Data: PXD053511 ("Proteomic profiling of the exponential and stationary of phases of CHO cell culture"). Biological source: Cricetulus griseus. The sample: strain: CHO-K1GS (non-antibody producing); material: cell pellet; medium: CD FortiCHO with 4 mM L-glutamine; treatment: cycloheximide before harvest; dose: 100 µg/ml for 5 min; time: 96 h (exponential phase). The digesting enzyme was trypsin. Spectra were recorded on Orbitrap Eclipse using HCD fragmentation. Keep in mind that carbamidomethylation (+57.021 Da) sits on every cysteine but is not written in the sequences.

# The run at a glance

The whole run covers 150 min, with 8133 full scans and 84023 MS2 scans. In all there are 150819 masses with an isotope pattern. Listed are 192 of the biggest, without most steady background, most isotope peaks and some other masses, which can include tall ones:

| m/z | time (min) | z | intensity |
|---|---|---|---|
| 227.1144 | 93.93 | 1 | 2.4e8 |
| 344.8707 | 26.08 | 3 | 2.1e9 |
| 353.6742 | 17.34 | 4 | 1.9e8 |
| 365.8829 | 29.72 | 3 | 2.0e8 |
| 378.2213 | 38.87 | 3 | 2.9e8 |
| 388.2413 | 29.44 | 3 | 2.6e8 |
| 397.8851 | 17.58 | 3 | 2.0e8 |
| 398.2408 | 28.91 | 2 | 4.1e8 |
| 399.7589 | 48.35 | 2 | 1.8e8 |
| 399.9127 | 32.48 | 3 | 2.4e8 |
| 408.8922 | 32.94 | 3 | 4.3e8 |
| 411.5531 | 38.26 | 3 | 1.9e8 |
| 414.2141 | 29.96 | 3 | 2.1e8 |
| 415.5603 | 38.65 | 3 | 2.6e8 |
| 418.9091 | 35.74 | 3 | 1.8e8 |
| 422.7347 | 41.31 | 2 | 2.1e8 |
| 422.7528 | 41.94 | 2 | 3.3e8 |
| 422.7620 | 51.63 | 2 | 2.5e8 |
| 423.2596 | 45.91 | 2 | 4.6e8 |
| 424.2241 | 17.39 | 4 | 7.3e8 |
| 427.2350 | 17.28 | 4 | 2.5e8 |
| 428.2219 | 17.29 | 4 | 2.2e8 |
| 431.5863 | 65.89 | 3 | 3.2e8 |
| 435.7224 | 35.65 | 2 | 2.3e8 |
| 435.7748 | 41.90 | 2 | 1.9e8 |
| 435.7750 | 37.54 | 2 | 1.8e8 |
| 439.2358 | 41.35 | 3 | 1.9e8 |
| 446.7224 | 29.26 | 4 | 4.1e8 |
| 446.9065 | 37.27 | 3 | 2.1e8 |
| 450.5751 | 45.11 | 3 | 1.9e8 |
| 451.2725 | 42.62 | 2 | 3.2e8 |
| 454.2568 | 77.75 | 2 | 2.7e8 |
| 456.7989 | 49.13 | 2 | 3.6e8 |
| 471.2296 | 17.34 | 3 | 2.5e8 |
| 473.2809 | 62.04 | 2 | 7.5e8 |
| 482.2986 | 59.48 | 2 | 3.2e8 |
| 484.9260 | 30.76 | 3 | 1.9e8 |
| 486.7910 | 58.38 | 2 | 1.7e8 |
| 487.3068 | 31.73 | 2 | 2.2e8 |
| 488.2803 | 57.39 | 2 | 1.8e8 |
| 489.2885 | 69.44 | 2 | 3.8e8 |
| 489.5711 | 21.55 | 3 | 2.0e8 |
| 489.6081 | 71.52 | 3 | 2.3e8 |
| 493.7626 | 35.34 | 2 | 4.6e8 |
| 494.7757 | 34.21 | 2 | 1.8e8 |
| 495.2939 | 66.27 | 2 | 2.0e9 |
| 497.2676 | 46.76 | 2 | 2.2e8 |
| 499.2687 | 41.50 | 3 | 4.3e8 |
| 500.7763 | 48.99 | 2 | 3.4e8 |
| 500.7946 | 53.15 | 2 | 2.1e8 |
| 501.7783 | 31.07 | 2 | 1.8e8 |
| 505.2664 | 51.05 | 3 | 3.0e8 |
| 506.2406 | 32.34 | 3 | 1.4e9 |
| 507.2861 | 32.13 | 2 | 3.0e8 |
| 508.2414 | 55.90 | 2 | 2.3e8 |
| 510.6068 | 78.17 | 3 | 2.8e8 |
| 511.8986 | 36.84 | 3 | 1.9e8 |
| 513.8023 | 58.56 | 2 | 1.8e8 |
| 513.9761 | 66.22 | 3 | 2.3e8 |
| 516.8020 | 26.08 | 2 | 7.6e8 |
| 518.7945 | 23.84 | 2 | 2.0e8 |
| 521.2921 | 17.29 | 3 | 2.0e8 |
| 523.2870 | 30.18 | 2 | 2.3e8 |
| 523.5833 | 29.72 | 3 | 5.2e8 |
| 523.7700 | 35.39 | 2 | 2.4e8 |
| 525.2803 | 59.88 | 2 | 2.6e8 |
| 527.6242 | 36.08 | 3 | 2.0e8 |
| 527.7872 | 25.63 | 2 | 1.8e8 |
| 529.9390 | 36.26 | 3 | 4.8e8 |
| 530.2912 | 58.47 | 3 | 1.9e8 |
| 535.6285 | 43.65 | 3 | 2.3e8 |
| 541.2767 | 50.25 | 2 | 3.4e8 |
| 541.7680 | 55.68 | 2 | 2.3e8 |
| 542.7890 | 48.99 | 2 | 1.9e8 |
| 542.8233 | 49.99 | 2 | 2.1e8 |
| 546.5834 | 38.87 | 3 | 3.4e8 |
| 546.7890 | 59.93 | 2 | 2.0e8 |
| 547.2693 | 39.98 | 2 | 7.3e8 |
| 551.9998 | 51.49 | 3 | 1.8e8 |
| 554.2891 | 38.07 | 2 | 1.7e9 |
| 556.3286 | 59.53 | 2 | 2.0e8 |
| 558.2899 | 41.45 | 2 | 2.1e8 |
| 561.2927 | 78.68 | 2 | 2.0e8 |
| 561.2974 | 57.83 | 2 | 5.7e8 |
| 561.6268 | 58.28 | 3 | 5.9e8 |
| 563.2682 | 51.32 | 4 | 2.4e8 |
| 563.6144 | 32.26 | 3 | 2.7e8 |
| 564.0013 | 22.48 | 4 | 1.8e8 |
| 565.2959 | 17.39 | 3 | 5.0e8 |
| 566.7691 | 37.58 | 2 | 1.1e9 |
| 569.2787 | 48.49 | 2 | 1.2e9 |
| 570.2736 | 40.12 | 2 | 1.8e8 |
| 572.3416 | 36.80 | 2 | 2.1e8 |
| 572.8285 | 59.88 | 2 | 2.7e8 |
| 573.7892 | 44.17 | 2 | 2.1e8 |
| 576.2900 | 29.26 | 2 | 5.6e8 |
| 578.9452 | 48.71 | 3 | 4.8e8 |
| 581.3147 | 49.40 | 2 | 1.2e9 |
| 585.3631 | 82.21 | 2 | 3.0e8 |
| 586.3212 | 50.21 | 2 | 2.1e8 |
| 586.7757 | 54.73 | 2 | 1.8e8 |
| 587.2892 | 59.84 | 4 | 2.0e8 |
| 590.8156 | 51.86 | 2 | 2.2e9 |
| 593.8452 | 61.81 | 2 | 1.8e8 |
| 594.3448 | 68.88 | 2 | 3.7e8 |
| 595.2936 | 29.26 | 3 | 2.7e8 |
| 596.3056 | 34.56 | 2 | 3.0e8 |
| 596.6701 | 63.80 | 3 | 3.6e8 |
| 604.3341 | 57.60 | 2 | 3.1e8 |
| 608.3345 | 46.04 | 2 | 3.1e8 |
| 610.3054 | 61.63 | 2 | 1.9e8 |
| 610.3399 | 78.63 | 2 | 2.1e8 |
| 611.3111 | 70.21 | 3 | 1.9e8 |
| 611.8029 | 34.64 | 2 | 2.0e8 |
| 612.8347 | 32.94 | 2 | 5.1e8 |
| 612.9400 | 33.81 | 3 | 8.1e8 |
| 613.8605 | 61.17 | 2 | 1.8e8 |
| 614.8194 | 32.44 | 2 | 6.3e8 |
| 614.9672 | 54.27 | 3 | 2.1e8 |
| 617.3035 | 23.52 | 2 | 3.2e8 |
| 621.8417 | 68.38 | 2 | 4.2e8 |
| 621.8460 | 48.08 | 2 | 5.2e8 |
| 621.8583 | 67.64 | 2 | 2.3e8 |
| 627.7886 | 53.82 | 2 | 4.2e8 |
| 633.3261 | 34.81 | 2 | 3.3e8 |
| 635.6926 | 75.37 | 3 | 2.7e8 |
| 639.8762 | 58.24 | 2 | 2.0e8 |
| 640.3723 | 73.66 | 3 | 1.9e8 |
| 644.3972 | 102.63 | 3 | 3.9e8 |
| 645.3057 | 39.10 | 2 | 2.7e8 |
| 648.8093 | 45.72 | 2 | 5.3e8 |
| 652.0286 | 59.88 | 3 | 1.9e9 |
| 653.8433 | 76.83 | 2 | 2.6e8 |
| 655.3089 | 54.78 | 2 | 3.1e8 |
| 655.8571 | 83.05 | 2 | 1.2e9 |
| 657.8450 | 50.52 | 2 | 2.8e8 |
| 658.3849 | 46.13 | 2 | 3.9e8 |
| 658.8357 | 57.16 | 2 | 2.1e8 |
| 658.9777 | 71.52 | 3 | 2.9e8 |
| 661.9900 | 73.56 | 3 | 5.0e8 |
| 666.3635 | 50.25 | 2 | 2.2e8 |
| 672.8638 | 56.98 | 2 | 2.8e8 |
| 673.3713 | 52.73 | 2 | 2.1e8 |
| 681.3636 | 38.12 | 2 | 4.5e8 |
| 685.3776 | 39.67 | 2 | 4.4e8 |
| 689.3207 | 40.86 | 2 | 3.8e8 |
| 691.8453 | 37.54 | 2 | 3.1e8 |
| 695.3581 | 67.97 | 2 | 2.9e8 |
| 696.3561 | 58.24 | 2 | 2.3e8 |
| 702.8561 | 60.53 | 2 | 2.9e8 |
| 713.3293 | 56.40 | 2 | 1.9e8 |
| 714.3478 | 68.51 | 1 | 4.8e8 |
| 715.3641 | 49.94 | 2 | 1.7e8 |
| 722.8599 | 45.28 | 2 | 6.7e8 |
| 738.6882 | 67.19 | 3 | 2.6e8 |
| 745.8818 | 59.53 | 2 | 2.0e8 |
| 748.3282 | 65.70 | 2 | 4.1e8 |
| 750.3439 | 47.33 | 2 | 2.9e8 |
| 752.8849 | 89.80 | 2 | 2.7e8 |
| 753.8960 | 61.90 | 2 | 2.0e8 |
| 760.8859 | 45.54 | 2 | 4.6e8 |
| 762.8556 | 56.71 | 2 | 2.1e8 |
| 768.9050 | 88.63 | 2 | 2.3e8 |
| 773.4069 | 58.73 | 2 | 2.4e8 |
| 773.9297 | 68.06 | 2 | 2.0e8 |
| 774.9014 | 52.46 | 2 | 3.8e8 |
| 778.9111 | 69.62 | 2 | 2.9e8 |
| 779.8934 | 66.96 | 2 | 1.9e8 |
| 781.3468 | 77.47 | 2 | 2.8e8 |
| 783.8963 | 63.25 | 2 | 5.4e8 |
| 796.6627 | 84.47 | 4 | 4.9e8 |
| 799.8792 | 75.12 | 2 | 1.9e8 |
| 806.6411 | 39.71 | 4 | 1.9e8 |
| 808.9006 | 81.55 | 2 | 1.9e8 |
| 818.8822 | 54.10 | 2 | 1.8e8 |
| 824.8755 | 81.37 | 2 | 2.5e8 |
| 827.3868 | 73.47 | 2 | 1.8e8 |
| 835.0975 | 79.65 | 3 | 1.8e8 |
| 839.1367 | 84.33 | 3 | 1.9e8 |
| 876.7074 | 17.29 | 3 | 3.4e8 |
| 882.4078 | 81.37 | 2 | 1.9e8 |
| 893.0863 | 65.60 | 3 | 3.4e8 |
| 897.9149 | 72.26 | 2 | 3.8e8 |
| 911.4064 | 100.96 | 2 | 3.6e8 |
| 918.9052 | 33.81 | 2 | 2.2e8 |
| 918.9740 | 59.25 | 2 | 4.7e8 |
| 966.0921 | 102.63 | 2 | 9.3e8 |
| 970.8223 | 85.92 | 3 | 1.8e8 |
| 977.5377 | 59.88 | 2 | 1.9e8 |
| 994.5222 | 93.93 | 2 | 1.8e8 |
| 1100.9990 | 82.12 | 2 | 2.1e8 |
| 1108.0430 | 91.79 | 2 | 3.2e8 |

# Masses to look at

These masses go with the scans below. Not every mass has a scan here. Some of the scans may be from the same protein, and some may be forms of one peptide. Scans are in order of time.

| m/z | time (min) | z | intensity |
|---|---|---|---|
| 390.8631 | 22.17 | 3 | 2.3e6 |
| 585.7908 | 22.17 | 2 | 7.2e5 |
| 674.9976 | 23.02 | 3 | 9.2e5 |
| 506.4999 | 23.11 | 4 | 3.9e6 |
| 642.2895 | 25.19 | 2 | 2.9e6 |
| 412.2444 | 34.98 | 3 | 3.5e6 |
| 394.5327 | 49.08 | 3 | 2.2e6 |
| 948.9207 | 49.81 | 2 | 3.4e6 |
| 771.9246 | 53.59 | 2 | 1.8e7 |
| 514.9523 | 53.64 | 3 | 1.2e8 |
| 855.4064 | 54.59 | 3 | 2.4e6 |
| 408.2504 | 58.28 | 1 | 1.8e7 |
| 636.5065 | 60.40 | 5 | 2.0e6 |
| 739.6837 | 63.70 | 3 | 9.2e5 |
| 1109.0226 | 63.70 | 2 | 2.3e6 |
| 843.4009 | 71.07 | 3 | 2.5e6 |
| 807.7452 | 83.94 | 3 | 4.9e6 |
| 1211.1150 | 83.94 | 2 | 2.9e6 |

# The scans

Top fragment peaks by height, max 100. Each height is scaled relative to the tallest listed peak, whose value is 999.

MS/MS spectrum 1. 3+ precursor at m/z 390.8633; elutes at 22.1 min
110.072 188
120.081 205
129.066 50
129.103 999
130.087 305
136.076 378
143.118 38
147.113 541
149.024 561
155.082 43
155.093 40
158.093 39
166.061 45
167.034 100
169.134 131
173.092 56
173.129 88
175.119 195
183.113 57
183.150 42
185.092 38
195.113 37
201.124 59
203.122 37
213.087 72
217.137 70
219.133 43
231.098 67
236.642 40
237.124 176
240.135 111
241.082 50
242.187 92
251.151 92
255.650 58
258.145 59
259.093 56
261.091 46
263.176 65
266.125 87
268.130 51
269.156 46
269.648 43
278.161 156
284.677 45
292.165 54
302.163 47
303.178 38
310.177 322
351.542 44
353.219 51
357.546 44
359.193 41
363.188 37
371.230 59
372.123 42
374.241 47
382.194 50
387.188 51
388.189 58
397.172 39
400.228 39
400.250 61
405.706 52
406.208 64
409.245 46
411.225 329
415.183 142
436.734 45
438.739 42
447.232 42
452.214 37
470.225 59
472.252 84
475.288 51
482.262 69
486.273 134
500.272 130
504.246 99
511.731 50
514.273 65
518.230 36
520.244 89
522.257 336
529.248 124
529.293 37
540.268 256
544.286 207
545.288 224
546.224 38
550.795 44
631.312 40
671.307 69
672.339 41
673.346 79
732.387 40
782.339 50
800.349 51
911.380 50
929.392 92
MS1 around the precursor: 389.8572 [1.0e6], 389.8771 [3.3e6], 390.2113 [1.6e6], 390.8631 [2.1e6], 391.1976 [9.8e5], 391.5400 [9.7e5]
Annotation:
- 129.103: y1-H2O
- 130.087: y1-NH3
- 136.076: imm(Y)
- 147.113: y1
- 242.187: b2
- 292.165: y2-H2O
- 310.177: y2
- 353.219: b3-H2O
- 371.230: b3
- 387.188: internal-KEE
- 411.225: y3
- 482.262: b4-H2O
- 500.272: b4
- 518.230: internal-KEEM
- 520.244: y8-H2O^2
- 522.257: y4-H2O
- 529.248: y8^2
- 540.268: y4
- 631.312: b5
- 671.307: y5
- 782.339: y6-H2O
- 800.349: y6
- 911.380: y7-H2O
- 929.392: y7
Putative peptide: LKEEMETYK
Confidence: high, 99%
From: Protein AHNAK2 isoform X2 (Ahnak2, A0A9J7FZR3)
Another precursor seems to contribute: IMIHQPSGGAR/3 at m/z 389.54, with y1 175.119, y3 303.178, y5 447.232, y6 544.286, y7 672.339

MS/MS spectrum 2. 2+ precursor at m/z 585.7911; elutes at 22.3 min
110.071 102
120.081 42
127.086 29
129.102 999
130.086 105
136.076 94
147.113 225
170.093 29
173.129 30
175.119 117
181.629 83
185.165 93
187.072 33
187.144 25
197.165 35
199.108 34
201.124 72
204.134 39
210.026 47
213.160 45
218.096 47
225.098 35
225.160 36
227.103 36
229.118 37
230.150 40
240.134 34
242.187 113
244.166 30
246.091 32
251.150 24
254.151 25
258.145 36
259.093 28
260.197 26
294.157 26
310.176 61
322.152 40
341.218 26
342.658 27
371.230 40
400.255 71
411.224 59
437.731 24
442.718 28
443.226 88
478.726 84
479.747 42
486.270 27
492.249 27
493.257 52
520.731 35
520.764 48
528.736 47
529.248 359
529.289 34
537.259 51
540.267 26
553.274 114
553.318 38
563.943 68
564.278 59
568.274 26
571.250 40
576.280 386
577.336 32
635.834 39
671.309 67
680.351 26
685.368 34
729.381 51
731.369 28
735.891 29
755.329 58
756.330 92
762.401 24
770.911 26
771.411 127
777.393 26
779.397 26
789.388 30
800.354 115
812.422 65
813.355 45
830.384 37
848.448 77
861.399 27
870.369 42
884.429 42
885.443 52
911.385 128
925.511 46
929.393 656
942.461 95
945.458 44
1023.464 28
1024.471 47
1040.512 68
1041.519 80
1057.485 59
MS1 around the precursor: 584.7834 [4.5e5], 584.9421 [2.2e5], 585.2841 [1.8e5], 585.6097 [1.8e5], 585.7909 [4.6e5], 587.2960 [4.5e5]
The same neutral mass as scan 1, at another charge and at about the same time. Recurring here: that scan's y1, y2, y3, y4, y5, y6, y7 and y8^2.
Annotation:
- 129.102: y1-H2O
- 130.086: y1-NH3
- 136.076: imm(Y)
- 147.113: y1
- 225.160: b2-NH3
- 242.187: b2
- 310.176: y2
- 371.230: b3
- 411.224: y3
- 520.731: y8-NH3^2
- 529.248: y8^2
- 540.267: y4
- 671.309: y5
- 800.354: y6
- 861.399: b7
- 911.385: y7-H2O
- 929.393: y7
- 1024.471: b8
- 1057.485: y8
Putative peptide: LKEEMETYK
Confidence: high, 99%
From: Protein AHNAK2 isoform X2 (Ahnak2, A0A9J7FZR3)

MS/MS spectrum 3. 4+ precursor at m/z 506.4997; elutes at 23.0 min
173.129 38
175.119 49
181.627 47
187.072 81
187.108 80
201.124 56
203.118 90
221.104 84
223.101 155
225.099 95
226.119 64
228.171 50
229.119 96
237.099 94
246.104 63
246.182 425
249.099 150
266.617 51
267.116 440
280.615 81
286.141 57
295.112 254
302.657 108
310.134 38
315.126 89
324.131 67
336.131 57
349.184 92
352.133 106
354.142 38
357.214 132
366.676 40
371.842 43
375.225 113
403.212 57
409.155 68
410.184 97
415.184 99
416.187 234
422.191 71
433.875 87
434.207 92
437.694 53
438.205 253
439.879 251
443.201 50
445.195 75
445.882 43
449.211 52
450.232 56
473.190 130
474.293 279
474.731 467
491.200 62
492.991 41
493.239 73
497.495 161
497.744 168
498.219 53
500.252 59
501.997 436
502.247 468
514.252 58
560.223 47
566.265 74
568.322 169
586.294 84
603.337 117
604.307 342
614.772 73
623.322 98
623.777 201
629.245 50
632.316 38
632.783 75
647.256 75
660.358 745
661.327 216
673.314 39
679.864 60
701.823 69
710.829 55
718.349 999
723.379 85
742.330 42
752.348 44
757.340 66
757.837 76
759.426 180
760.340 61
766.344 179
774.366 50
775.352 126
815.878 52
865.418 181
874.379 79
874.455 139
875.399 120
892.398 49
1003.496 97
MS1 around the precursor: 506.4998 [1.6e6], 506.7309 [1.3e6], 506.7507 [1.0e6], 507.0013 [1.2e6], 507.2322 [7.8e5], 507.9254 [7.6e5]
Annotation:
- 173.129: internal-SL-CO
- 187.072: internal-GE
- 201.124: internal-SL
- 225.099: internal-HS
- 228.171: y2-H2O
- 229.119: internal-EV
- 237.099: b4-H2O^2
- 246.104: b4^2
- 246.182: y2
- 249.099: b2-H2O
- 280.615: b5-H2O^2
- 286.141: internal-VGE
- 324.131: b6-H2O^2
- 336.131: b3-H2O
- 354.142: b3
- 357.214: y3-H2O
- 375.225: y3
- 415.184: internal-GEVE
- 422.191: b11^3
- 437.694: b8-H2O^2
- 473.190: b4-H2O
- 474.293: y4
- 491.200: b4
- 501.997: parent-H2O^4
- 502.247: y9^2
- 560.223: b5-H2O
- 566.265: b10-H2O^2
- 586.294: y16^3
- 603.337: y5
- 623.322: y11^2
- 623.777: b11-H2O^2
- 632.783: b11^2
- 647.256: b6-H2O
- 660.358: y6
- 673.314: b12-H2O^2
- 679.864: y12^2
- 701.823: b13-H2O^2
- 710.829: b13^2
- 723.379: y13^2
- 759.426: y7
- 760.340: b7-H2O
- 766.344: b14-H2O^2
- 775.352: b14^2
- 815.878: b15-H2O^2
- 874.379: b8-H2O
- 874.455: y8
- 892.398: b8
- 1003.496: y9
Putative peptide: EHSHSSLNKEDVGEVEVK
Confidence: high, 99%
From: Protein AHNAK2 isoform X2 (Ahnak2, A0A9J7FZR3)

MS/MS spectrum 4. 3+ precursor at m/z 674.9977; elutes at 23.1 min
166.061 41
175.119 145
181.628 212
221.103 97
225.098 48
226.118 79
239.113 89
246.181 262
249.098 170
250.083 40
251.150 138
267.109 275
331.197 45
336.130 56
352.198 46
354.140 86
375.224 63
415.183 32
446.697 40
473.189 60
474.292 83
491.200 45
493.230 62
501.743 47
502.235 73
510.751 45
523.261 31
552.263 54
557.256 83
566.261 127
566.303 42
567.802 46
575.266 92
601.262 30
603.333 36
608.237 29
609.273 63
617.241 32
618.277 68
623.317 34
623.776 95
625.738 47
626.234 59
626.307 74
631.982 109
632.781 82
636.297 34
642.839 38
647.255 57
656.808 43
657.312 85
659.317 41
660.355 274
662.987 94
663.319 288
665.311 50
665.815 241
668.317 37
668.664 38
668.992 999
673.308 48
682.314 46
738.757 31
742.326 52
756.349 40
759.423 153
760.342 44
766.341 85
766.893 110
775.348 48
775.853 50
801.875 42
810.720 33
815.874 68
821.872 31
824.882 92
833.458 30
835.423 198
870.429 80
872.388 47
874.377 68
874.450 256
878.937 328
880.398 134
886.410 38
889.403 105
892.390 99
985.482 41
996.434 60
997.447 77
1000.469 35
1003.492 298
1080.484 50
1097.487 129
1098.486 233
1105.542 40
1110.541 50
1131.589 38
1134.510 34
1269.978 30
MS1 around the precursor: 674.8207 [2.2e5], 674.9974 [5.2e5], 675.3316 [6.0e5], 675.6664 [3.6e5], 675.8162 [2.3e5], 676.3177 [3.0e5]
Same neutral mass as scan 3, in a different charge state and at about the same time. Recurring here: scan 3's y3, y4, y5, y6, y7, y8, y9 and y11^2.
Annotation:
- 225.098: internal-HS
- 239.113: a2
- 246.181: y2
- 249.098: b2-H2O
- 267.109: b2
- 336.130: b3-H2O
- 354.140: b3
- 375.224: y3
- 415.183: internal-GEVE
- 446.697: b8^2
- 473.189: b4-H2O
- 474.292: y4
- 491.200: b4
- 501.743: b9-H2O^2
- 502.235: b9-NH3^2
- 510.751: b9^2
- 566.261: b10-H2O^2
- 566.303: y10^2
- 575.266: b10^2
- 603.333: y5
- 623.317: y11^2
- 623.776: b11-H2O^2
- 631.982: y17^3
- 632.781: b11^2
- 647.255: b6-H2O
- 660.355: y6
- 668.992: parent-H2O^3
- 673.308: b12-H2O^2
- 682.314: b12^2
- 759.423: y7
- 760.342: b7-H2O
- 766.341: b14-H2O^2
- 766.893: y14^2
- 775.348: b14^2
- 775.853: b14^2 isotope
- 815.874: b15-H2O^2
- 824.882: b15^2
- 835.423: y15^2
- 870.429: y16-NH3^2
- 874.377: b8-H2O
- 874.450: y8
- 878.937: y16^2
- 880.398: b16-H2O^2
- 889.403: b16^2
- 892.390: b8
- 985.482: y9-H2O
- 1003.492: y9
- 1131.589: y10
Putative peptide: EHSHSSLNKEDVGEVEVK
Confidence: high, 99%
From: Protein AHNAK2 isoform X2 (Ahnak2, A0A9J7FZR3)

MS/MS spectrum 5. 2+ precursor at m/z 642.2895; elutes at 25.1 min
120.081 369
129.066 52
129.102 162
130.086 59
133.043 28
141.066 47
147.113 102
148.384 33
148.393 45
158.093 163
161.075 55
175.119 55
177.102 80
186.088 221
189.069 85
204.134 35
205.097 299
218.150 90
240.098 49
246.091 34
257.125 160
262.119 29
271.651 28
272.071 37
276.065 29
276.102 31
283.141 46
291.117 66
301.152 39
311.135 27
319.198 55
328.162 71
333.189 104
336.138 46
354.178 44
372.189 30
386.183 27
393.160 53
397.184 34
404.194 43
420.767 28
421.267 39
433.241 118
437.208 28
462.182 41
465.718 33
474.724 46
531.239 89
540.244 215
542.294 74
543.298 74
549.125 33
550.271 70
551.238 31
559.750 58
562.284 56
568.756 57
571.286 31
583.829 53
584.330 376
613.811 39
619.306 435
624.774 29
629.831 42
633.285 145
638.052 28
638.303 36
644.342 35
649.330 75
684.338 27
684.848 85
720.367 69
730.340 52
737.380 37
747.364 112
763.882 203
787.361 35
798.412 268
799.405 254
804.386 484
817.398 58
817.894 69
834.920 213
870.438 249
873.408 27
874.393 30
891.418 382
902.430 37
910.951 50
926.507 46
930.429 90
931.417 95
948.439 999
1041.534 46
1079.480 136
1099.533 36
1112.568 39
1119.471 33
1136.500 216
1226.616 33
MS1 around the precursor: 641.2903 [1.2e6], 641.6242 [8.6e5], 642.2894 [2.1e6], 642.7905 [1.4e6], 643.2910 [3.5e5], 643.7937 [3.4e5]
Annotation:
- 120.081: imm(F)
- 129.102: y1-H2O
- 130.086: y1-NH3
- 147.113: y1
- 158.093: internal-GQ-CO
- 161.075: internal-GM-CO
- 177.102: a2
- 186.088: internal-GQ
- 189.069: internal-GM
- 205.097: b2
- 218.150: y2
- 246.091: internal-GMG
- 276.102: internal-MGS
- 301.152: y6-H2O^2
- 319.198: y3
- 336.138: b3
- 393.160: b4
- 433.241: y4
- 437.208: y9-H2O^2
- 462.182: b5-H2O
- 465.718: y10-H2O^2
- 474.724: y10^2
- 531.239: y11-H2O^2
- 540.244: y11^2
- 559.750: y12-H2O^2
- 562.284: y5
- 568.756: y12^2
- 619.306: y6
- 633.285: parent-H2O^2
- 730.340: y7-NH3
- 747.364: y7
- 787.361: y8-NH3
- 804.386: y8
- 873.408: y9-H2O
- 874.393: y9-NH3
- 891.418: y9
- 930.429: y10-H2O
- 931.417: y10-NH3
- 948.439: y10
- 1079.480: y11
- 1136.500: y12
Putative peptide: FGMGSGQGENTAK
Confidence: high, 99%
From: Protein AHNAK2 isoform X2 (Ahnak2, A0A9J7FZR3)

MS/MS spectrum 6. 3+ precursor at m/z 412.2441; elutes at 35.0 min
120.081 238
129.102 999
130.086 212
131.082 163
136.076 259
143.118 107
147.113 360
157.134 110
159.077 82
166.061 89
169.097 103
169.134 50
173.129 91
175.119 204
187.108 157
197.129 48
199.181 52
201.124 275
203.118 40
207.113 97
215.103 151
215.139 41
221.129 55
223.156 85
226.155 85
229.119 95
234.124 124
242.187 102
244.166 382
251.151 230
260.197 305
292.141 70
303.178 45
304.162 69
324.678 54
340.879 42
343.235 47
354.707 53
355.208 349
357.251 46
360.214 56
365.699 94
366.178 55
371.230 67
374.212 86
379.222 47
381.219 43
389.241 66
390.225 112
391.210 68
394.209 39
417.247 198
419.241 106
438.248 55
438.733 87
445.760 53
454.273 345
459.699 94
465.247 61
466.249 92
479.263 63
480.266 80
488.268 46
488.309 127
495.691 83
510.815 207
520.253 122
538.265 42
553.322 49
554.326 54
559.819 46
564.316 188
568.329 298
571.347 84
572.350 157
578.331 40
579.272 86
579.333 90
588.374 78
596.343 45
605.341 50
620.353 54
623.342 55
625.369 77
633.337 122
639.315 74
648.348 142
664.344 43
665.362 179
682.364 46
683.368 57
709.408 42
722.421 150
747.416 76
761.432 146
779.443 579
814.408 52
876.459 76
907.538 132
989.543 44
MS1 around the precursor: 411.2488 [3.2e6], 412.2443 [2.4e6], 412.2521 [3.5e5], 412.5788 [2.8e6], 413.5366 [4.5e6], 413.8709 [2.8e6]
Annotation:
- 129.102: y1-H2O
- 130.086: y1-NH3
- 147.113: y1
- 187.108: a2
- 215.103: b2
- 242.187: y2-H2O
- 260.197: y2
- 292.141: internal-GPH
- 340.879: y9^3
- 365.699: b7-NH3^2
- 366.178: internal-HVE
- 371.230: y3-H2O
- 374.212: b7^2
- 379.222: y10^3
- 381.219: y7-H2O^2
- 389.241: y3
- 390.225: y7^2
- 391.210: internal-GPHV
- 445.760: y8-NH3^2
- 454.273: y8^2
- 479.263: b9-H2O^2
- 488.268: b9^2
- 488.309: y4
- 510.815: y9^2
- 559.819: y10-NH3^2
- 568.329: y10^2
- 625.369: y5
- 722.421: y6
- 747.416: b7
- 761.432: y7-H2O
- 779.443: y7
- 907.538: y8
Putative peptide: VDLKGPHVELK
Confidence: high, 99%
From: Protein AHNAK2 isoform X2 (Ahnak2, A0A9J7FZR3)

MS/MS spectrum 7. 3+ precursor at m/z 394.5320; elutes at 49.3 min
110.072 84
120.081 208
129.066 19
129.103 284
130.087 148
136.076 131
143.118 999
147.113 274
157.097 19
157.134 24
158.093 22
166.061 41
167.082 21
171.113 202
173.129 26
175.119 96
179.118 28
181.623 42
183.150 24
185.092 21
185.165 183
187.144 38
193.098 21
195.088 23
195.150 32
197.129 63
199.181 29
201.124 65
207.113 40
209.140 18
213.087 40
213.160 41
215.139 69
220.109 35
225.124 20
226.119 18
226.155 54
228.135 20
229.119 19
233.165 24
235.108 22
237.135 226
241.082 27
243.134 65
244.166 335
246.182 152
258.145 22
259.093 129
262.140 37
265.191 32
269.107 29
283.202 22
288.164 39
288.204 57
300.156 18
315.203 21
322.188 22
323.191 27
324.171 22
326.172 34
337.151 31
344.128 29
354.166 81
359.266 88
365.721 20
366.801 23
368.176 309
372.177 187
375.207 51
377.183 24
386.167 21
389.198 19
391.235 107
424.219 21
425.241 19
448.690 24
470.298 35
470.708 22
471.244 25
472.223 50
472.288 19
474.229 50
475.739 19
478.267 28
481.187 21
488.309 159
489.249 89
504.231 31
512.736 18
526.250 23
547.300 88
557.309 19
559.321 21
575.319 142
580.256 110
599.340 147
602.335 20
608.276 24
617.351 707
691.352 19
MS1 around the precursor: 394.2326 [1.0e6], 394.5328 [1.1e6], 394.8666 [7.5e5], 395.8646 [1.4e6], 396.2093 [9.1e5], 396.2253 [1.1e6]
Annotation:
- 110.072: imm(H)
- 129.103: y1-H2O
- 130.087: y1-NH3
- 147.113: y1
- 209.140: a2
- 226.155: y2-H2O
- 237.135: b2
- 244.166: y2
- 326.172: internal-PDL
- 344.128: internal-MPD
- 368.176: b3
- 375.207: y3
- 472.223: y4-NH3
- 481.187: internal-HMPD
- 489.249: y4
- 580.256: b5
- 602.335: y5
Putative peptide: VHMPDLNMPK
Confidence: high, 99%
From: Protein AHNAK2 isoform X2 (Ahnak2, A0A9J7FZR3)

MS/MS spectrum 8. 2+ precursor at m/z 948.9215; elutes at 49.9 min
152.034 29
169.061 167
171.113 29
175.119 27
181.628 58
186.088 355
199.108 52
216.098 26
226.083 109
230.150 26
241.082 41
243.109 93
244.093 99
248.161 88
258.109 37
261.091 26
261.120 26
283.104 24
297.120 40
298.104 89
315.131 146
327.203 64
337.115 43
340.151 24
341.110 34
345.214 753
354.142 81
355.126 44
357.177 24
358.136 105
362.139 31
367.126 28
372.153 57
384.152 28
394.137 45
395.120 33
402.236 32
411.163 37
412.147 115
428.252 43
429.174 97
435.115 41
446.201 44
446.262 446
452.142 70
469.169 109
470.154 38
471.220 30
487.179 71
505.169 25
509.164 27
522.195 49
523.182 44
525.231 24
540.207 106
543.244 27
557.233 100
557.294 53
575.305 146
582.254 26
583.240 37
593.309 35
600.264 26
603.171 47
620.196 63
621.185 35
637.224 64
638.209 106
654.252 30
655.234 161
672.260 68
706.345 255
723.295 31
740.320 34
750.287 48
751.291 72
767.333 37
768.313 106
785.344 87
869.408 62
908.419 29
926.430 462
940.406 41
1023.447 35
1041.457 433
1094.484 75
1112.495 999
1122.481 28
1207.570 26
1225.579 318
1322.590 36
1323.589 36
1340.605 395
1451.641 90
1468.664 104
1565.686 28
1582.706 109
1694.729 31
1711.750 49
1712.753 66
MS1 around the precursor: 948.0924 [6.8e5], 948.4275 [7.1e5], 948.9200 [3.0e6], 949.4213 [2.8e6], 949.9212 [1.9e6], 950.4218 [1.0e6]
Annotation:
- 169.061: b2-NH3
- 171.113: internal-TP-CO
- 186.088: b2
- 199.108: internal-TP
- 216.098: internal-EN-CO
- 226.083: internal-EN-H2O
- 230.150: y2-H2O
- 243.109: internal-NQ
- 244.093: internal-EN
- 248.161: y2
- 258.109: internal-QE
- 261.091: internal-ME
- 297.120: b3-H2O
- 298.104: b3-NH3
- 315.131: b3
- 327.203: y3-H2O
- 345.214: y3
- 354.142: internal-QEN-H2O
- 357.177: internal-QDI
- 358.136: internal-NQD
- 362.139: internal-MET
- 372.153: internal-QEN
- 411.163: b4-H2O
- 412.147: b4-NH3
- 428.252: y4-H2O
- 429.174: b4
- 446.262: y4
- 471.220: internal-NQDI
- 487.179: internal-ENQD
- 540.207: b5-NH3
- 557.233: b5
- 557.294: y5-H2O
- 575.305: y5
- 654.252: b6-H2O
- 655.234: b6-NH3
- 672.260: b6
- 706.345: y6
- 767.333: b7-H2O
- 768.313: b7-NH3
- 785.344: b7
- 869.408: y7
- 908.419: y8-H2O
- 926.430: y8
- 940.406: parent-NH3^2
- 1023.447: y9-H2O
- 1041.457: y9
- 1094.484: y10-H2O
- 1112.495: y10
- 1207.570: y11-H2O
- 1225.579: y11
- 1322.590: y12-H2O
- 1323.589: y12-NH3
- 1340.605: y12
- 1451.641: y13-NH3
- 1468.664: y13
- 1565.686: y14-NH3
- 1582.706: y14
- 1694.729: y15-NH3
- 1711.750: y15
- 1712.753: y15 isotope
Putative peptide: GQENQDIADGYMETPTK
Confidence: high, 99%
From: Protein AHNAK2 isoform X2 (Ahnak2, A0A9J7FZR3)

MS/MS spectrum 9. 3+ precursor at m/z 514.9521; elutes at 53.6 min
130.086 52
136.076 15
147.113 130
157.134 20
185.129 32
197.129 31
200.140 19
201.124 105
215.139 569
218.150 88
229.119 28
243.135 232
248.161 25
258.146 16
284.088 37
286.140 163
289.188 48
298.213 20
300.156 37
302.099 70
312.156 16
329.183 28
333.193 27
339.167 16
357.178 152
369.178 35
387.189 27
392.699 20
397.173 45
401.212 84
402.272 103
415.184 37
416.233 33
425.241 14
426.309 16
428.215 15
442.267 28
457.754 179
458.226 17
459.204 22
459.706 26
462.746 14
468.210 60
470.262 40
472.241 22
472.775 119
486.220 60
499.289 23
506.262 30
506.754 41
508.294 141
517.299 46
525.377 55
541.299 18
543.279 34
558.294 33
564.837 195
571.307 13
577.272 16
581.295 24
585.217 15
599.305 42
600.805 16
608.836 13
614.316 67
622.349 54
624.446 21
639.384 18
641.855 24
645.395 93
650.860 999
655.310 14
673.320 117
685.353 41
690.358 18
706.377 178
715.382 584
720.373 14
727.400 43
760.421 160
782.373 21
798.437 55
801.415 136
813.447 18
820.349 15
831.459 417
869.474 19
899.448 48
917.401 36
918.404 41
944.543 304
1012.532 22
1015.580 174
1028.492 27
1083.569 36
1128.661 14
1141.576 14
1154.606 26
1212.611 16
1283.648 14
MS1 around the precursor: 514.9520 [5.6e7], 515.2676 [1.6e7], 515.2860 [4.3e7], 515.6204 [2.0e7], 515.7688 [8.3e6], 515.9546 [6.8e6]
Annotation:
- 130.086: y1-NH3
- 147.113: y1
- 157.134: internal-LA-CO
- 185.129: internal-LA
- 200.140: y2-H2O
- 201.124: y2-NH3
- 215.139: a2
- 218.150: y2
- 243.135: b2
- 284.088: internal-EGD-H2O
- 286.140: internal-GDL
- 289.188: y3
- 298.213: internal-LAL
- 300.156: b3
- 302.099: internal-EGD
- 357.178: internal-GDLA
- 387.189: a4
- 397.173: b4-H2O
- 402.272: y4
- 415.184: b4
- 416.233: y8^2
- 472.775: y9^2
- 499.289: y5-H2O
- 508.294: y10^2
- 517.299: y5
- 564.837: y11^2
- 571.307: a6
- 581.295: b6-H2O
- 599.305: b6
- 622.349: y12^2
- 641.855: y13-H2O^2
- 645.395: y6
- 650.860: y13^2
- 690.358: b14-NH3^2
- 706.377: y14-H2O^2
- 715.382: y14^2
- 760.421: y7
- 813.447: y8-H2O
- 831.459: y8
- 944.543: y9
- 1015.580: y10
- 1128.661: y11
- 1141.576: b11
Putative peptide: LEGDLALADKDLAAK
Confidence: high, 99%
From: Protein AHNAK2 isoform X2 (Ahnak2, A0A9J7FZR3)
Another precursor seems to contribute: DLKDYFTK/2 at m/z 515.27, with b2 229.119, y2 248.161, b4 472.241, y4 558.294, y5 673.320, b6 782.373, y6 801.415

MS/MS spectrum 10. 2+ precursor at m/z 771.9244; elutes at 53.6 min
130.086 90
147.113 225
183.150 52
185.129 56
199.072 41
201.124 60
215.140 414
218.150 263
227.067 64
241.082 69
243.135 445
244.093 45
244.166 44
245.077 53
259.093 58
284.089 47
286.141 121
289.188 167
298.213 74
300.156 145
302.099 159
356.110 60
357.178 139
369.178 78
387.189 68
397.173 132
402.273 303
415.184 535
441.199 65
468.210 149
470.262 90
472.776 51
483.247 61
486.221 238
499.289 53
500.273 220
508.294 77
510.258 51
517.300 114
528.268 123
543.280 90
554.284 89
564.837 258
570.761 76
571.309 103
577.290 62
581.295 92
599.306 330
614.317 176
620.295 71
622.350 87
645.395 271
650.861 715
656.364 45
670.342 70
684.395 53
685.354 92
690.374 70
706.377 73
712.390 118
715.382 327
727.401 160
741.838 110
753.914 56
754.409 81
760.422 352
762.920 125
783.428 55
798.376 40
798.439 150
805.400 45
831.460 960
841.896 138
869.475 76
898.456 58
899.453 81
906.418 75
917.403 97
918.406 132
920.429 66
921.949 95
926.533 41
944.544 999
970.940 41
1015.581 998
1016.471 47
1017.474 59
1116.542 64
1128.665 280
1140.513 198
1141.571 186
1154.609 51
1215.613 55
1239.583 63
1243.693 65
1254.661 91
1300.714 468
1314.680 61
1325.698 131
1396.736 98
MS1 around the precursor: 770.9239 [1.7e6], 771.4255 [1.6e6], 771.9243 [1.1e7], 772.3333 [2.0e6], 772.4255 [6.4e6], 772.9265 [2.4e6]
The same neutral mass as scan 9, in a different charge state and at about the same time. The peaks in common include that scan's y9^2, y10, y10^2, y11, y11^2, y12^2, y13^2 and y14^2.
Annotation:
- 130.086: y1-NH3
- 147.113: y1
- 185.129: internal-LA
- 201.124: y2-NH3
- 215.140: a2
- 218.150: y2
- 243.135: b2
- 284.089: internal-EGD-H2O
- 286.141: internal-GDL
- 289.188: y3
- 298.213: internal-LAL
- 300.156: b3
- 302.099: internal-EGD
- 357.178: internal-GDLA
- 387.189: a4
- 397.173: b4-H2O
- 402.273: y4
- 415.184: b4
- 472.776: y9^2
- 499.289: y5-H2O
- 500.273: y5-NH3
- 508.294: y10^2
- 510.258: b5-H2O
- 517.300: y5
- 528.268: b5
- 564.837: y11^2
- 571.309: a6
- 581.295: b6-H2O
- 599.306: b6
- 622.350: y12^2
- 645.395: y6
- 650.861: y13^2
- 684.395: a7
- 706.377: y14-H2O^2
- 712.390: b7
- 715.382: y14^2
- 760.422: y7
- 762.920: parent-H2O^2
- 783.428: b8
- 831.460: y8
- 898.456: b9
- 926.533: y9-H2O
- 944.544: y9
- 1015.581: y10
- 1128.665: y11
- 1141.571: b11
- 1243.693: y12
- 1254.661: b12
- 1300.714: y13
- 1325.698: b13
- 1396.736: b14
Putative peptide: LEGDLALADKDLAAK
Confidence: high, 99%
From: Protein AHNAK2 isoform X2 (Ahnak2, A0A9J7FZR3)
Another precursor seems to contribute: EDEEESLNEVGYDDIGGCRK/3 at m/z 772.00, with b2 245.077, y5 577.290, y6 690.374, y7 805.400, y8 920.429, y10 1140.513, y11 1239.583

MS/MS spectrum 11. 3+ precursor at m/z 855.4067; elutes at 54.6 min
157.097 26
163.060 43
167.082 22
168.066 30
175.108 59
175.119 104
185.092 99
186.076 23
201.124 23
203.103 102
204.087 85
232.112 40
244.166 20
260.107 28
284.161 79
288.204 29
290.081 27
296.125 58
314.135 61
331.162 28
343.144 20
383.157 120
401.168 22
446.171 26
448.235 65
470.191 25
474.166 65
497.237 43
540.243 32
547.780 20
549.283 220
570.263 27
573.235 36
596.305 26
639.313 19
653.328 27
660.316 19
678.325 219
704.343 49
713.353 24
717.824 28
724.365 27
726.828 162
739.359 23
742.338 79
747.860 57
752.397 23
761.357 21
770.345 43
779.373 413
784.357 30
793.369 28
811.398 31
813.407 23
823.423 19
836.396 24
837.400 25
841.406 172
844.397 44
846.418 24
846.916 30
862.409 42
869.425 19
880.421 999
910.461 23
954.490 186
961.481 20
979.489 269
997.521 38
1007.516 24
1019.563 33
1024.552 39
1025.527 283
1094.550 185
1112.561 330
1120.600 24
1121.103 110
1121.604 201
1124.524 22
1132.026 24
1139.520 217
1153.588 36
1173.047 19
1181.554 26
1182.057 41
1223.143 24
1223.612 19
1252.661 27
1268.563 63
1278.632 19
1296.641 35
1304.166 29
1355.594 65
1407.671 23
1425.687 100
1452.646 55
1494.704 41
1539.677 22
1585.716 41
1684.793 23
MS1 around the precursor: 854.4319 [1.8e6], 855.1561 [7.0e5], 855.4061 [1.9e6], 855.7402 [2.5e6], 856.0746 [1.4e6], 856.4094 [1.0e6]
Annotation:
- 175.108: a2
- 175.119: y1
- 185.092: b2-H2O
- 201.124: internal-TV
- 203.103: b2
- 232.112: internal-CV-CO
- 260.107: internal-CV
- 284.161: b3-H2O
- 288.204: y2
- 290.081: internal-EC
- 296.125: internal-PSE-H2O
- 314.135: internal-PSE
- 401.168: internal-SPSE
- 448.235: y3
- 474.166: internal-PSEC
- 547.780: b11-H2O^2
- 549.283: y4
- 570.263: y9^2
- 573.235: internal-PSECV
- 596.305: b12-H2O^2
- 660.316: y5-H2O
- 678.325: y5
- 704.343: b14-H2O^2
- 713.353: b14^2
- 717.824: y12-H2O^2
- 726.828: y12^2
- 742.338: b7
- 761.357: y6-H2O
- 770.345: y13^2
- 779.373: y6
- 784.357: b15-H2O^2
- 793.369: b15^2
- 813.407: a8
- 841.406: b8
- 862.409: y15^2
- 880.421: y7
- 954.490: b9
- 961.481: y8-H2O
- 979.489: y8
- 1007.516: b10-H2O
- 1025.527: b10
- 1094.550: b11-H2O
- 1112.561: b11
- 1132.026: y20^2
- 1139.520: y9
- 1173.047: y21-NH3^2
- 1181.554: y21^2
- 1182.057: y21^2 isotope
- 1268.563: y10
- 1278.632: b13-H2O
- 1296.641: b13
- 1355.594: y11
- 1407.671: b14-H2O
- 1425.687: b14
- 1452.646: y12
- 1539.677: y13
- 1585.716: b15
- 1684.793: b16
Putative peptide: TTVSDTHVLASPSECVTTETCIR
Confidence: high, 99%
From: a variant or close relative of Protein AHNAK2 isoform X2 (Ahnak2, A0A9J7FZR3)

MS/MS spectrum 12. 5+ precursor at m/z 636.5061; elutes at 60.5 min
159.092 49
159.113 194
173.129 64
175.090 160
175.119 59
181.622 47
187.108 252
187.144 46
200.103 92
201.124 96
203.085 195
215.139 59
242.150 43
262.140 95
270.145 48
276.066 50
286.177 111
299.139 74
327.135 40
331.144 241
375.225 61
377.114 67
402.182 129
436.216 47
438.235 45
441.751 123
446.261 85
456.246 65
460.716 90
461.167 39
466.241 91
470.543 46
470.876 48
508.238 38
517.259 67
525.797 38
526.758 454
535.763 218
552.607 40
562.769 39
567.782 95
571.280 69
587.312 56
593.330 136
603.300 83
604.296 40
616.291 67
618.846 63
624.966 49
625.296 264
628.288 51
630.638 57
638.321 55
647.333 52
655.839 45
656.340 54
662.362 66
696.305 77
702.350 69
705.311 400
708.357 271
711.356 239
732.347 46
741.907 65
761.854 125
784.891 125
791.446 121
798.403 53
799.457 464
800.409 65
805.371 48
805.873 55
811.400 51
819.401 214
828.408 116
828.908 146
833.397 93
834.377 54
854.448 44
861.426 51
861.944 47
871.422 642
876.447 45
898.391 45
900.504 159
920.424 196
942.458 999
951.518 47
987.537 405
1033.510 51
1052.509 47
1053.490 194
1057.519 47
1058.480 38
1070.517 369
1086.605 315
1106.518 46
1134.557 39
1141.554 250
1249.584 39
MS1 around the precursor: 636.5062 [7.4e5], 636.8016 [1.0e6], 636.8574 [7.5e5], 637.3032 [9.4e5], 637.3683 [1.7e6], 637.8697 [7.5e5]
Annotation:
- 173.129: a2
- 175.119: y1
- 201.124: b2
- 377.114: internal-CDT
- 456.246: b8^2
- 460.716: y8^2
- 466.241: y4
- 470.543: y12^3
- 470.876: y12^3 isotope
- 508.238: y13^3
- 517.259: y9^2
- 552.607: b15^3
- 567.782: y10^2
- 603.300: y5
- 616.291: y11-H2O^2
- 625.296: y11^2
- 638.321: b12-H2O^2
- 647.333: b12^2
- 696.305: y12-H2O^2
- 702.350: b13-H2O^2
- 705.311: y12^2
- 711.356: b13^2
- 732.347: y6
- 761.854: y13^2
- 784.891: b14^2
- 805.371: y14^2
- 805.873: y14^2 isotope
- 819.401: b15-H2O^2
- 828.408: b15^2
- 828.908: b15^2 isotope
- 833.397: y7
- 920.424: y8
- 1033.510: y9
- 1134.557: y10
- 1249.584: y11
Putative peptide: LSLQDKPEHGSTQFSLCDTLSTEHGFSR as its M+1 isotope
Confidence: high, 99%
From: Protein AHNAK2 isoform X2 (Ahnak2, A0A9J7FZR3)

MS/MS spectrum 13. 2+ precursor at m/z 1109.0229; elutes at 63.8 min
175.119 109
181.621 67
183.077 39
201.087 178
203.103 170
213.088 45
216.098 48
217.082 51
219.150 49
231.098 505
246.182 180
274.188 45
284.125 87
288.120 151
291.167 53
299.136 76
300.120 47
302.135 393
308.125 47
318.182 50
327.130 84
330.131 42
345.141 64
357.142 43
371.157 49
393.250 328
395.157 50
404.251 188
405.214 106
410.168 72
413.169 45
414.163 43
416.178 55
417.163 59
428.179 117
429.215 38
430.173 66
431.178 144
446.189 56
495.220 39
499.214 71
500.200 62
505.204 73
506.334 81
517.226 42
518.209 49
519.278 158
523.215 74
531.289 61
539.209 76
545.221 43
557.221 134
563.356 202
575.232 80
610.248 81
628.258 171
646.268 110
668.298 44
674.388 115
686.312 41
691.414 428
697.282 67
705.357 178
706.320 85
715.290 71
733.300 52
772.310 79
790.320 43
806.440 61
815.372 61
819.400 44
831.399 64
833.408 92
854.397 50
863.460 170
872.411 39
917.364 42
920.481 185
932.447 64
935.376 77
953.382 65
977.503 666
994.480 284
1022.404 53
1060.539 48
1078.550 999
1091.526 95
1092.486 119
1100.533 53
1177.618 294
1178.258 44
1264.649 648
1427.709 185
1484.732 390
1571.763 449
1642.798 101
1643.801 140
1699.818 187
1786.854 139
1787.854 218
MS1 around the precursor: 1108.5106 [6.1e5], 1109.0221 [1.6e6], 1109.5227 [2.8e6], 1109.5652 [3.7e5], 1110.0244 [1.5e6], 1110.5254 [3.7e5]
Annotation:
- 183.077: internal-EA-H2O
- 201.087: internal-EA
- 203.103: a2
- 213.088: b2-H2O
- 216.098: internal-SGA
- 217.082: internal-ES
- 231.098: b2
- 246.182: y2
- 284.125: b3-H2O
- 288.120: internal-AES
- 302.135: b3
- 308.125: internal-SGY
- 318.182: internal-GLF
- 330.131: internal-EAE
- 345.141: internal-AESG
- 393.250: y3
- 395.157: internal-SGYS
- 413.169: b4-H2O
- 417.163: internal-EAES
- 431.178: b4
- 500.200: b5-H2O
- 506.334: y4
- 518.209: b5
- 557.221: b6-H2O
- 563.356: y5
- 575.232: b6
- 628.258: b7-H2O
- 646.268: b7
- 674.388: y6-NH3
- 691.414: y6
- 705.357: y14-H2O^2
- 715.290: b8-H2O
- 733.300: b8
- 772.310: b9-H2O
- 790.320: b9
- 806.440: y7
- 863.460: y8
- 920.481: y9
- 935.376: b10-H2O
- 953.382: b10
- 977.503: y10
- 1022.404: b11-H2O
- 1060.539: y11-H2O
- 1078.550: y11
- 1177.618: y12
- 1264.649: y13
- 1427.709: y14
- 1484.732: y15
- 1571.763: y16
- 1642.798: y17
- 1643.801: y17 isotope
- 1699.818: y18
- 1786.854: y19
- 1787.854: y19 isotope
Putative peptide: TEAESGASGYSVTGGGDQGLFVK
Confidence: high, 99%
From: Protein AHNAK2 isoform X2 (Ahnak2, A0A9J7FZR3)

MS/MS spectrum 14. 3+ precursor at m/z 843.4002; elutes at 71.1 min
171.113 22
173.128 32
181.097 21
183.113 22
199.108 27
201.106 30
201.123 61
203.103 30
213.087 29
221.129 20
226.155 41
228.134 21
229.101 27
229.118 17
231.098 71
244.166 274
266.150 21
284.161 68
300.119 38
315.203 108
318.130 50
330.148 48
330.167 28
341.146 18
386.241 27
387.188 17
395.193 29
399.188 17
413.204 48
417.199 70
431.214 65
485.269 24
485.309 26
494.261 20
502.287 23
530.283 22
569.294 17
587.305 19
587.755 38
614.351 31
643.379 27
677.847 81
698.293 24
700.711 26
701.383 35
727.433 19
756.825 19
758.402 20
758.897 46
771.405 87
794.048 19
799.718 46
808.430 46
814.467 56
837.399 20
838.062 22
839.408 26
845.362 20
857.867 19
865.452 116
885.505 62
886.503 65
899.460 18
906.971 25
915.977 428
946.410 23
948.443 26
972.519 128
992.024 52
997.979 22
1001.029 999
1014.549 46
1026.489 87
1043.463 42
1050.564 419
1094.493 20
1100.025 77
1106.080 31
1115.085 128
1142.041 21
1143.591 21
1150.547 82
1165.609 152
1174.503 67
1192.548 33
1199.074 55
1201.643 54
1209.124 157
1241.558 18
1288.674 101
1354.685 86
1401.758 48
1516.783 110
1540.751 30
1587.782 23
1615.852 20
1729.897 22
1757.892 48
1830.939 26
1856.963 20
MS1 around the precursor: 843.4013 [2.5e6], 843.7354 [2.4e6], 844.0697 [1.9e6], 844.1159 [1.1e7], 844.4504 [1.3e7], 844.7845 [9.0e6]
Annotation:
- 201.106: a2
- 226.155: y2-H2O
- 229.101: b2
- 244.166: y2
- 315.203: y3
- 330.148: b3
- 330.167: internal-SLE
- 341.146: internal-EPN
- 386.241: y4
- 485.309: y5
- 587.755: b11^2
- 614.351: y6
- 677.847: y13^2
- 727.433: y7
- 799.718: y23^3
- 814.467: y8
- 837.399: parent-H2O^3
- 839.408: y16^2
- 857.867: b16^2
- 885.505: y9
- 948.443: y18^2
- 997.979: y19^2
- 1014.549: y10
- 1026.489: y20^2
- 1100.025: y21^2
- 1142.041: y22-NH3^2
- 1143.591: y11
- 1150.547: y22^2
- 1174.503: b11
- 1199.074: y23^2
- 1354.685: y13
- 1540.751: y15
Putative peptide: MPTFGVSMHGEPNEEASLEVAAPK
Confidence: high, 99%
From: Protein AHNAK2 isoform X2 (Ahnak2, A0A9J7FZR3)
Another precursor seems to contribute: ISTEVGITNVDLSTVDKDQSIAPK/3 at m/z 844.12, with b2 201.123, b4 431.214, b5 530.283, b6 587.305, y6 643.379, y7 758.402, y8 886.503, y11 1201.643, y12 1288.674, y13 1401.758, y14 1516.783, y15 1615.852, y16 1729.897, y17 1830.939

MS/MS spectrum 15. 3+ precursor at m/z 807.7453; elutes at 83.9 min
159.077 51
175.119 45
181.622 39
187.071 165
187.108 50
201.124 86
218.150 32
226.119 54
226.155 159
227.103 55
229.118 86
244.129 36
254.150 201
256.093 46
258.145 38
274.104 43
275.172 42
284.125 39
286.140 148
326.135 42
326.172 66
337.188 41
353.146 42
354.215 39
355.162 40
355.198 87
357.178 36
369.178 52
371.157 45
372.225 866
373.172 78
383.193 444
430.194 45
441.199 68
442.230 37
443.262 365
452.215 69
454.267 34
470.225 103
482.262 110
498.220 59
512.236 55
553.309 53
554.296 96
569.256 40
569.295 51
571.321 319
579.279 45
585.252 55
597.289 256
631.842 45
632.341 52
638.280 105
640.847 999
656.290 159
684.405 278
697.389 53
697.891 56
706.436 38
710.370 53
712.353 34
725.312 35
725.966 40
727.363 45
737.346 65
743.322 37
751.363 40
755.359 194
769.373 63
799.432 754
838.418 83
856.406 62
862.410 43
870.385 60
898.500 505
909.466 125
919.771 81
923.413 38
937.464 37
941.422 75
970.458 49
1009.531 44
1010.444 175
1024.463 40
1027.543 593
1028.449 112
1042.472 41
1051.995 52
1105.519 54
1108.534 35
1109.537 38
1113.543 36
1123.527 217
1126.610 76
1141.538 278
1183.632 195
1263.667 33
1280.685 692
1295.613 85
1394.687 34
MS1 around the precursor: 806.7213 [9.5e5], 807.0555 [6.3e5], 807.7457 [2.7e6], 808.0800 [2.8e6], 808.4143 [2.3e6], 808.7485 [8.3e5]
Annotation:
- 159.077: a2
- 187.071: b2
- 187.108: internal-VS
- 201.124: y2-NH3
- 218.150: y2
- 226.119: internal-APG
- 227.103: internal-PE
- 229.118: internal-EV
- 244.129: internal-VSG
- 254.150: internal-PGV
- 256.093: internal-DAS-H2O
- 258.145: a3
- 274.104: internal-DAS
- 275.172: y3
- 284.125: internal-GPE
- 286.140: b3
- 326.172: internal-PEV
- 354.215: y4-H2O
- 355.162: b4-H2O
- 355.198: y4-NH3
- 357.178: internal-DIQ
- 371.157: internal-SGPE
- 372.225: y4
- 373.172: b4
- 383.193: internal-GPEV
- 430.194: b5
- 441.199: internal-PEVD
- 443.262: y5
- 482.262: internal-PGVEV
- 512.236: internal-PEVDA
- 554.296: y6-NH3
- 571.321: y6
- 597.289: internal-PGVEVD
- 631.842: y13-H2O^2
- 632.341: y13-H2O^2 isotope
- 638.280: b7-H2O
- 640.847: y13^2
- 656.290: b7
- 684.405: y7
- 697.389: y14^2
- 697.891: y14^2 isotope
- 727.363: a8
- 737.346: b8-H2O
- 755.359: b8
- 799.432: y8
- 870.385: b9
- 898.500: y9
- 923.413: b10-H2O
- 941.422: b10
- 1009.531: y10-H2O
- 1010.444: b11-H2O
- 1027.543: y10
- 1028.449: b11
- 1113.543: a12
- 1123.527: b12-H2O
- 1126.610: y11
- 1141.538: b12
- 1183.632: y12
- 1263.667: y13-NH3
- 1280.685: y13
- 1295.613: b14
- 1394.687: b15
Putative peptide: GEVSGPEVDASLPGVEVDIQAPGAK
Confidence: high, 99%
From: Protein AHNAK2 isoform X2 (Ahnak2, A0A9J7FZR3)

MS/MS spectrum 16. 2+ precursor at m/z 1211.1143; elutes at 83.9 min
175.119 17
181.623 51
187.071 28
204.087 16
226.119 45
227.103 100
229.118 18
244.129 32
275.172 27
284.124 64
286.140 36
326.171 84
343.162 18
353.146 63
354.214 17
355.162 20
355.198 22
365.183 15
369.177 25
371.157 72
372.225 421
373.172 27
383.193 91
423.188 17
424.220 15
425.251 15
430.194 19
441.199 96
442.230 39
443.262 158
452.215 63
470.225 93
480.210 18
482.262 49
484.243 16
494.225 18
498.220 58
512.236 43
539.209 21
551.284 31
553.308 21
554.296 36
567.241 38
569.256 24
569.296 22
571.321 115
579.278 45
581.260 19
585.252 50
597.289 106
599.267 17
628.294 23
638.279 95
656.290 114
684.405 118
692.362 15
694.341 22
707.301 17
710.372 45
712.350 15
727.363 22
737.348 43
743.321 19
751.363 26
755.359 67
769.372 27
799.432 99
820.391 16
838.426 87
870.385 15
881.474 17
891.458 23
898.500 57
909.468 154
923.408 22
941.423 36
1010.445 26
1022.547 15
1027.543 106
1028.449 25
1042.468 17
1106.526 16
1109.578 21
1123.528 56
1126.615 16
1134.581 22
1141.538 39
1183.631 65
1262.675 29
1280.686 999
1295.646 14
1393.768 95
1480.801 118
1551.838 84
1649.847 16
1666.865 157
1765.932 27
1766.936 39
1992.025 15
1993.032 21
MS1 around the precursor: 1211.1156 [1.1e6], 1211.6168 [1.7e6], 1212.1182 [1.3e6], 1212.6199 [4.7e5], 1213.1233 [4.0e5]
The same neutral mass as scan 15, in a different charge state and at about the same time. The peaks in common include scan 15's y6, y7, y8, y9, y10, y11, y12 and y13.
Annotation:
- 187.071: b2
- 226.119: internal-APG
- 227.103: internal-PE
- 229.118: internal-EV
- 244.129: internal-VSG
- 275.172: y3
- 284.124: internal-GPE
- 286.140: b3
- 326.171: internal-PEV
- 354.214: y4-H2O
- 355.162: b4-H2O
- 355.198: y4-NH3
- 371.157: internal-SGPE
- 372.225: y4
- 373.172: b4
- 383.193: internal-GPEV
- 430.194: b5
- 441.199: internal-PEVD
- 443.262: y5
- 482.262: internal-PGVEV
- 512.236: internal-PEVDA
- 554.296: y6-NH3
- 571.321: y6
- 597.289: internal-PGVEVD
- 599.267: internal-PEVDAS
- 628.294: a7
- 638.279: b7-H2O
- 656.290: b7
- 684.405: y7
- 727.363: a8
- 737.348: b8-H2O
- 755.359: b8
- 799.432: y8
- 870.385: b9
- 881.474: y9-NH3
- 898.500: y9
- 923.408: b10-H2O
- 941.423: b10
- 1010.445: b11-H2O
- 1027.543: y10
- 1028.449: b11
- 1109.578: y11-NH3
- 1123.528: b12-H2O
- 1126.615: y11
- 1141.538: b12
- 1183.631: y12
- 1262.675: y13-H2O
- 1280.686: y13
- 1393.768: y14
- 1480.801: y15
- 1551.838: y16
- 1649.847: y17-NH3
- 1666.865: y17
- 1765.932: y18
- 1766.936: y18 isotope
- 1992.025: y20
- 1993.032: y20 isotope
Putative peptide: GEVSGPEVDASLPGVEVDIQAPGAK
Confidence: high, 99%
From: Protein AHNAK2 isoform X2 (Ahnak2, A0A9J7FZR3)

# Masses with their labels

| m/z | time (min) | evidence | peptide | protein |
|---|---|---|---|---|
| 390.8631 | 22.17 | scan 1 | LKEEMETYK | Ahnak2 |
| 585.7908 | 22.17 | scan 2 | LKEEMETYK | Ahnak2 |
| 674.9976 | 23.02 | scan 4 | EHSHSSLNKEDVGEVEVK | Ahnak2 |
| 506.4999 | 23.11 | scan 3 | EHSHSSLNKEDVGEVEVK | Ahnak2 |
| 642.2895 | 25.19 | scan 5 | FGMGSGQGENTAK | Ahnak2 |
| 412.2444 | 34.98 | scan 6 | VDLKGPHVELK | Ahnak2 |
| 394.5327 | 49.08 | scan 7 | VHMPDLNMPK | Ahnak2 |
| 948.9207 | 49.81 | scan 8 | GQENQDIADGYMETPTK | Ahnak2 |
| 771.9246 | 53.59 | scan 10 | LEGDLALADKDLAAK | Ahnak2 |
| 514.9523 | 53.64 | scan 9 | LEGDLALADKDLAAK | Ahnak2 |
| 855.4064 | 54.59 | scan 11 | TTVSDTHVLASPSECVTTETCIR | a variant or close relative of Ahnak2 |
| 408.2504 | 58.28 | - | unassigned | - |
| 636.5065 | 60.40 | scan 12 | LSLQDKPEHGSTQFSLCDTLSTEHGFSR as its M+1 isotope | Ahnak2 |
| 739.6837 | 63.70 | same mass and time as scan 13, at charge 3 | TEAESGASGYSVTGGGDQGLFVK | Ahnak2 |
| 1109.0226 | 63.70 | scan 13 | TEAESGASGYSVTGGGDQGLFVK | Ahnak2 |
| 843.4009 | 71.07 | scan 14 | MPTFGVSMHGEPNEEASLEVAAPK | Ahnak2 |
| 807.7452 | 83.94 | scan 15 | GEVSGPEVDASLPGVEVDIQAPGAK | Ahnak2 |
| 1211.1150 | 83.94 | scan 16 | GEVSGPEVDASLPGVEVDIQAPGAK | Ahnak2 |

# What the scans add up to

- Scans 1, 2, 3, 4, 5, 6, 7, 8, 9, 10, 11, 12, 13, 14, 15 and 16: 12 peptides of Protein AHNAK2 isoform X2 (Ahnak2, A0A9J7FZR3) or of its close relatives.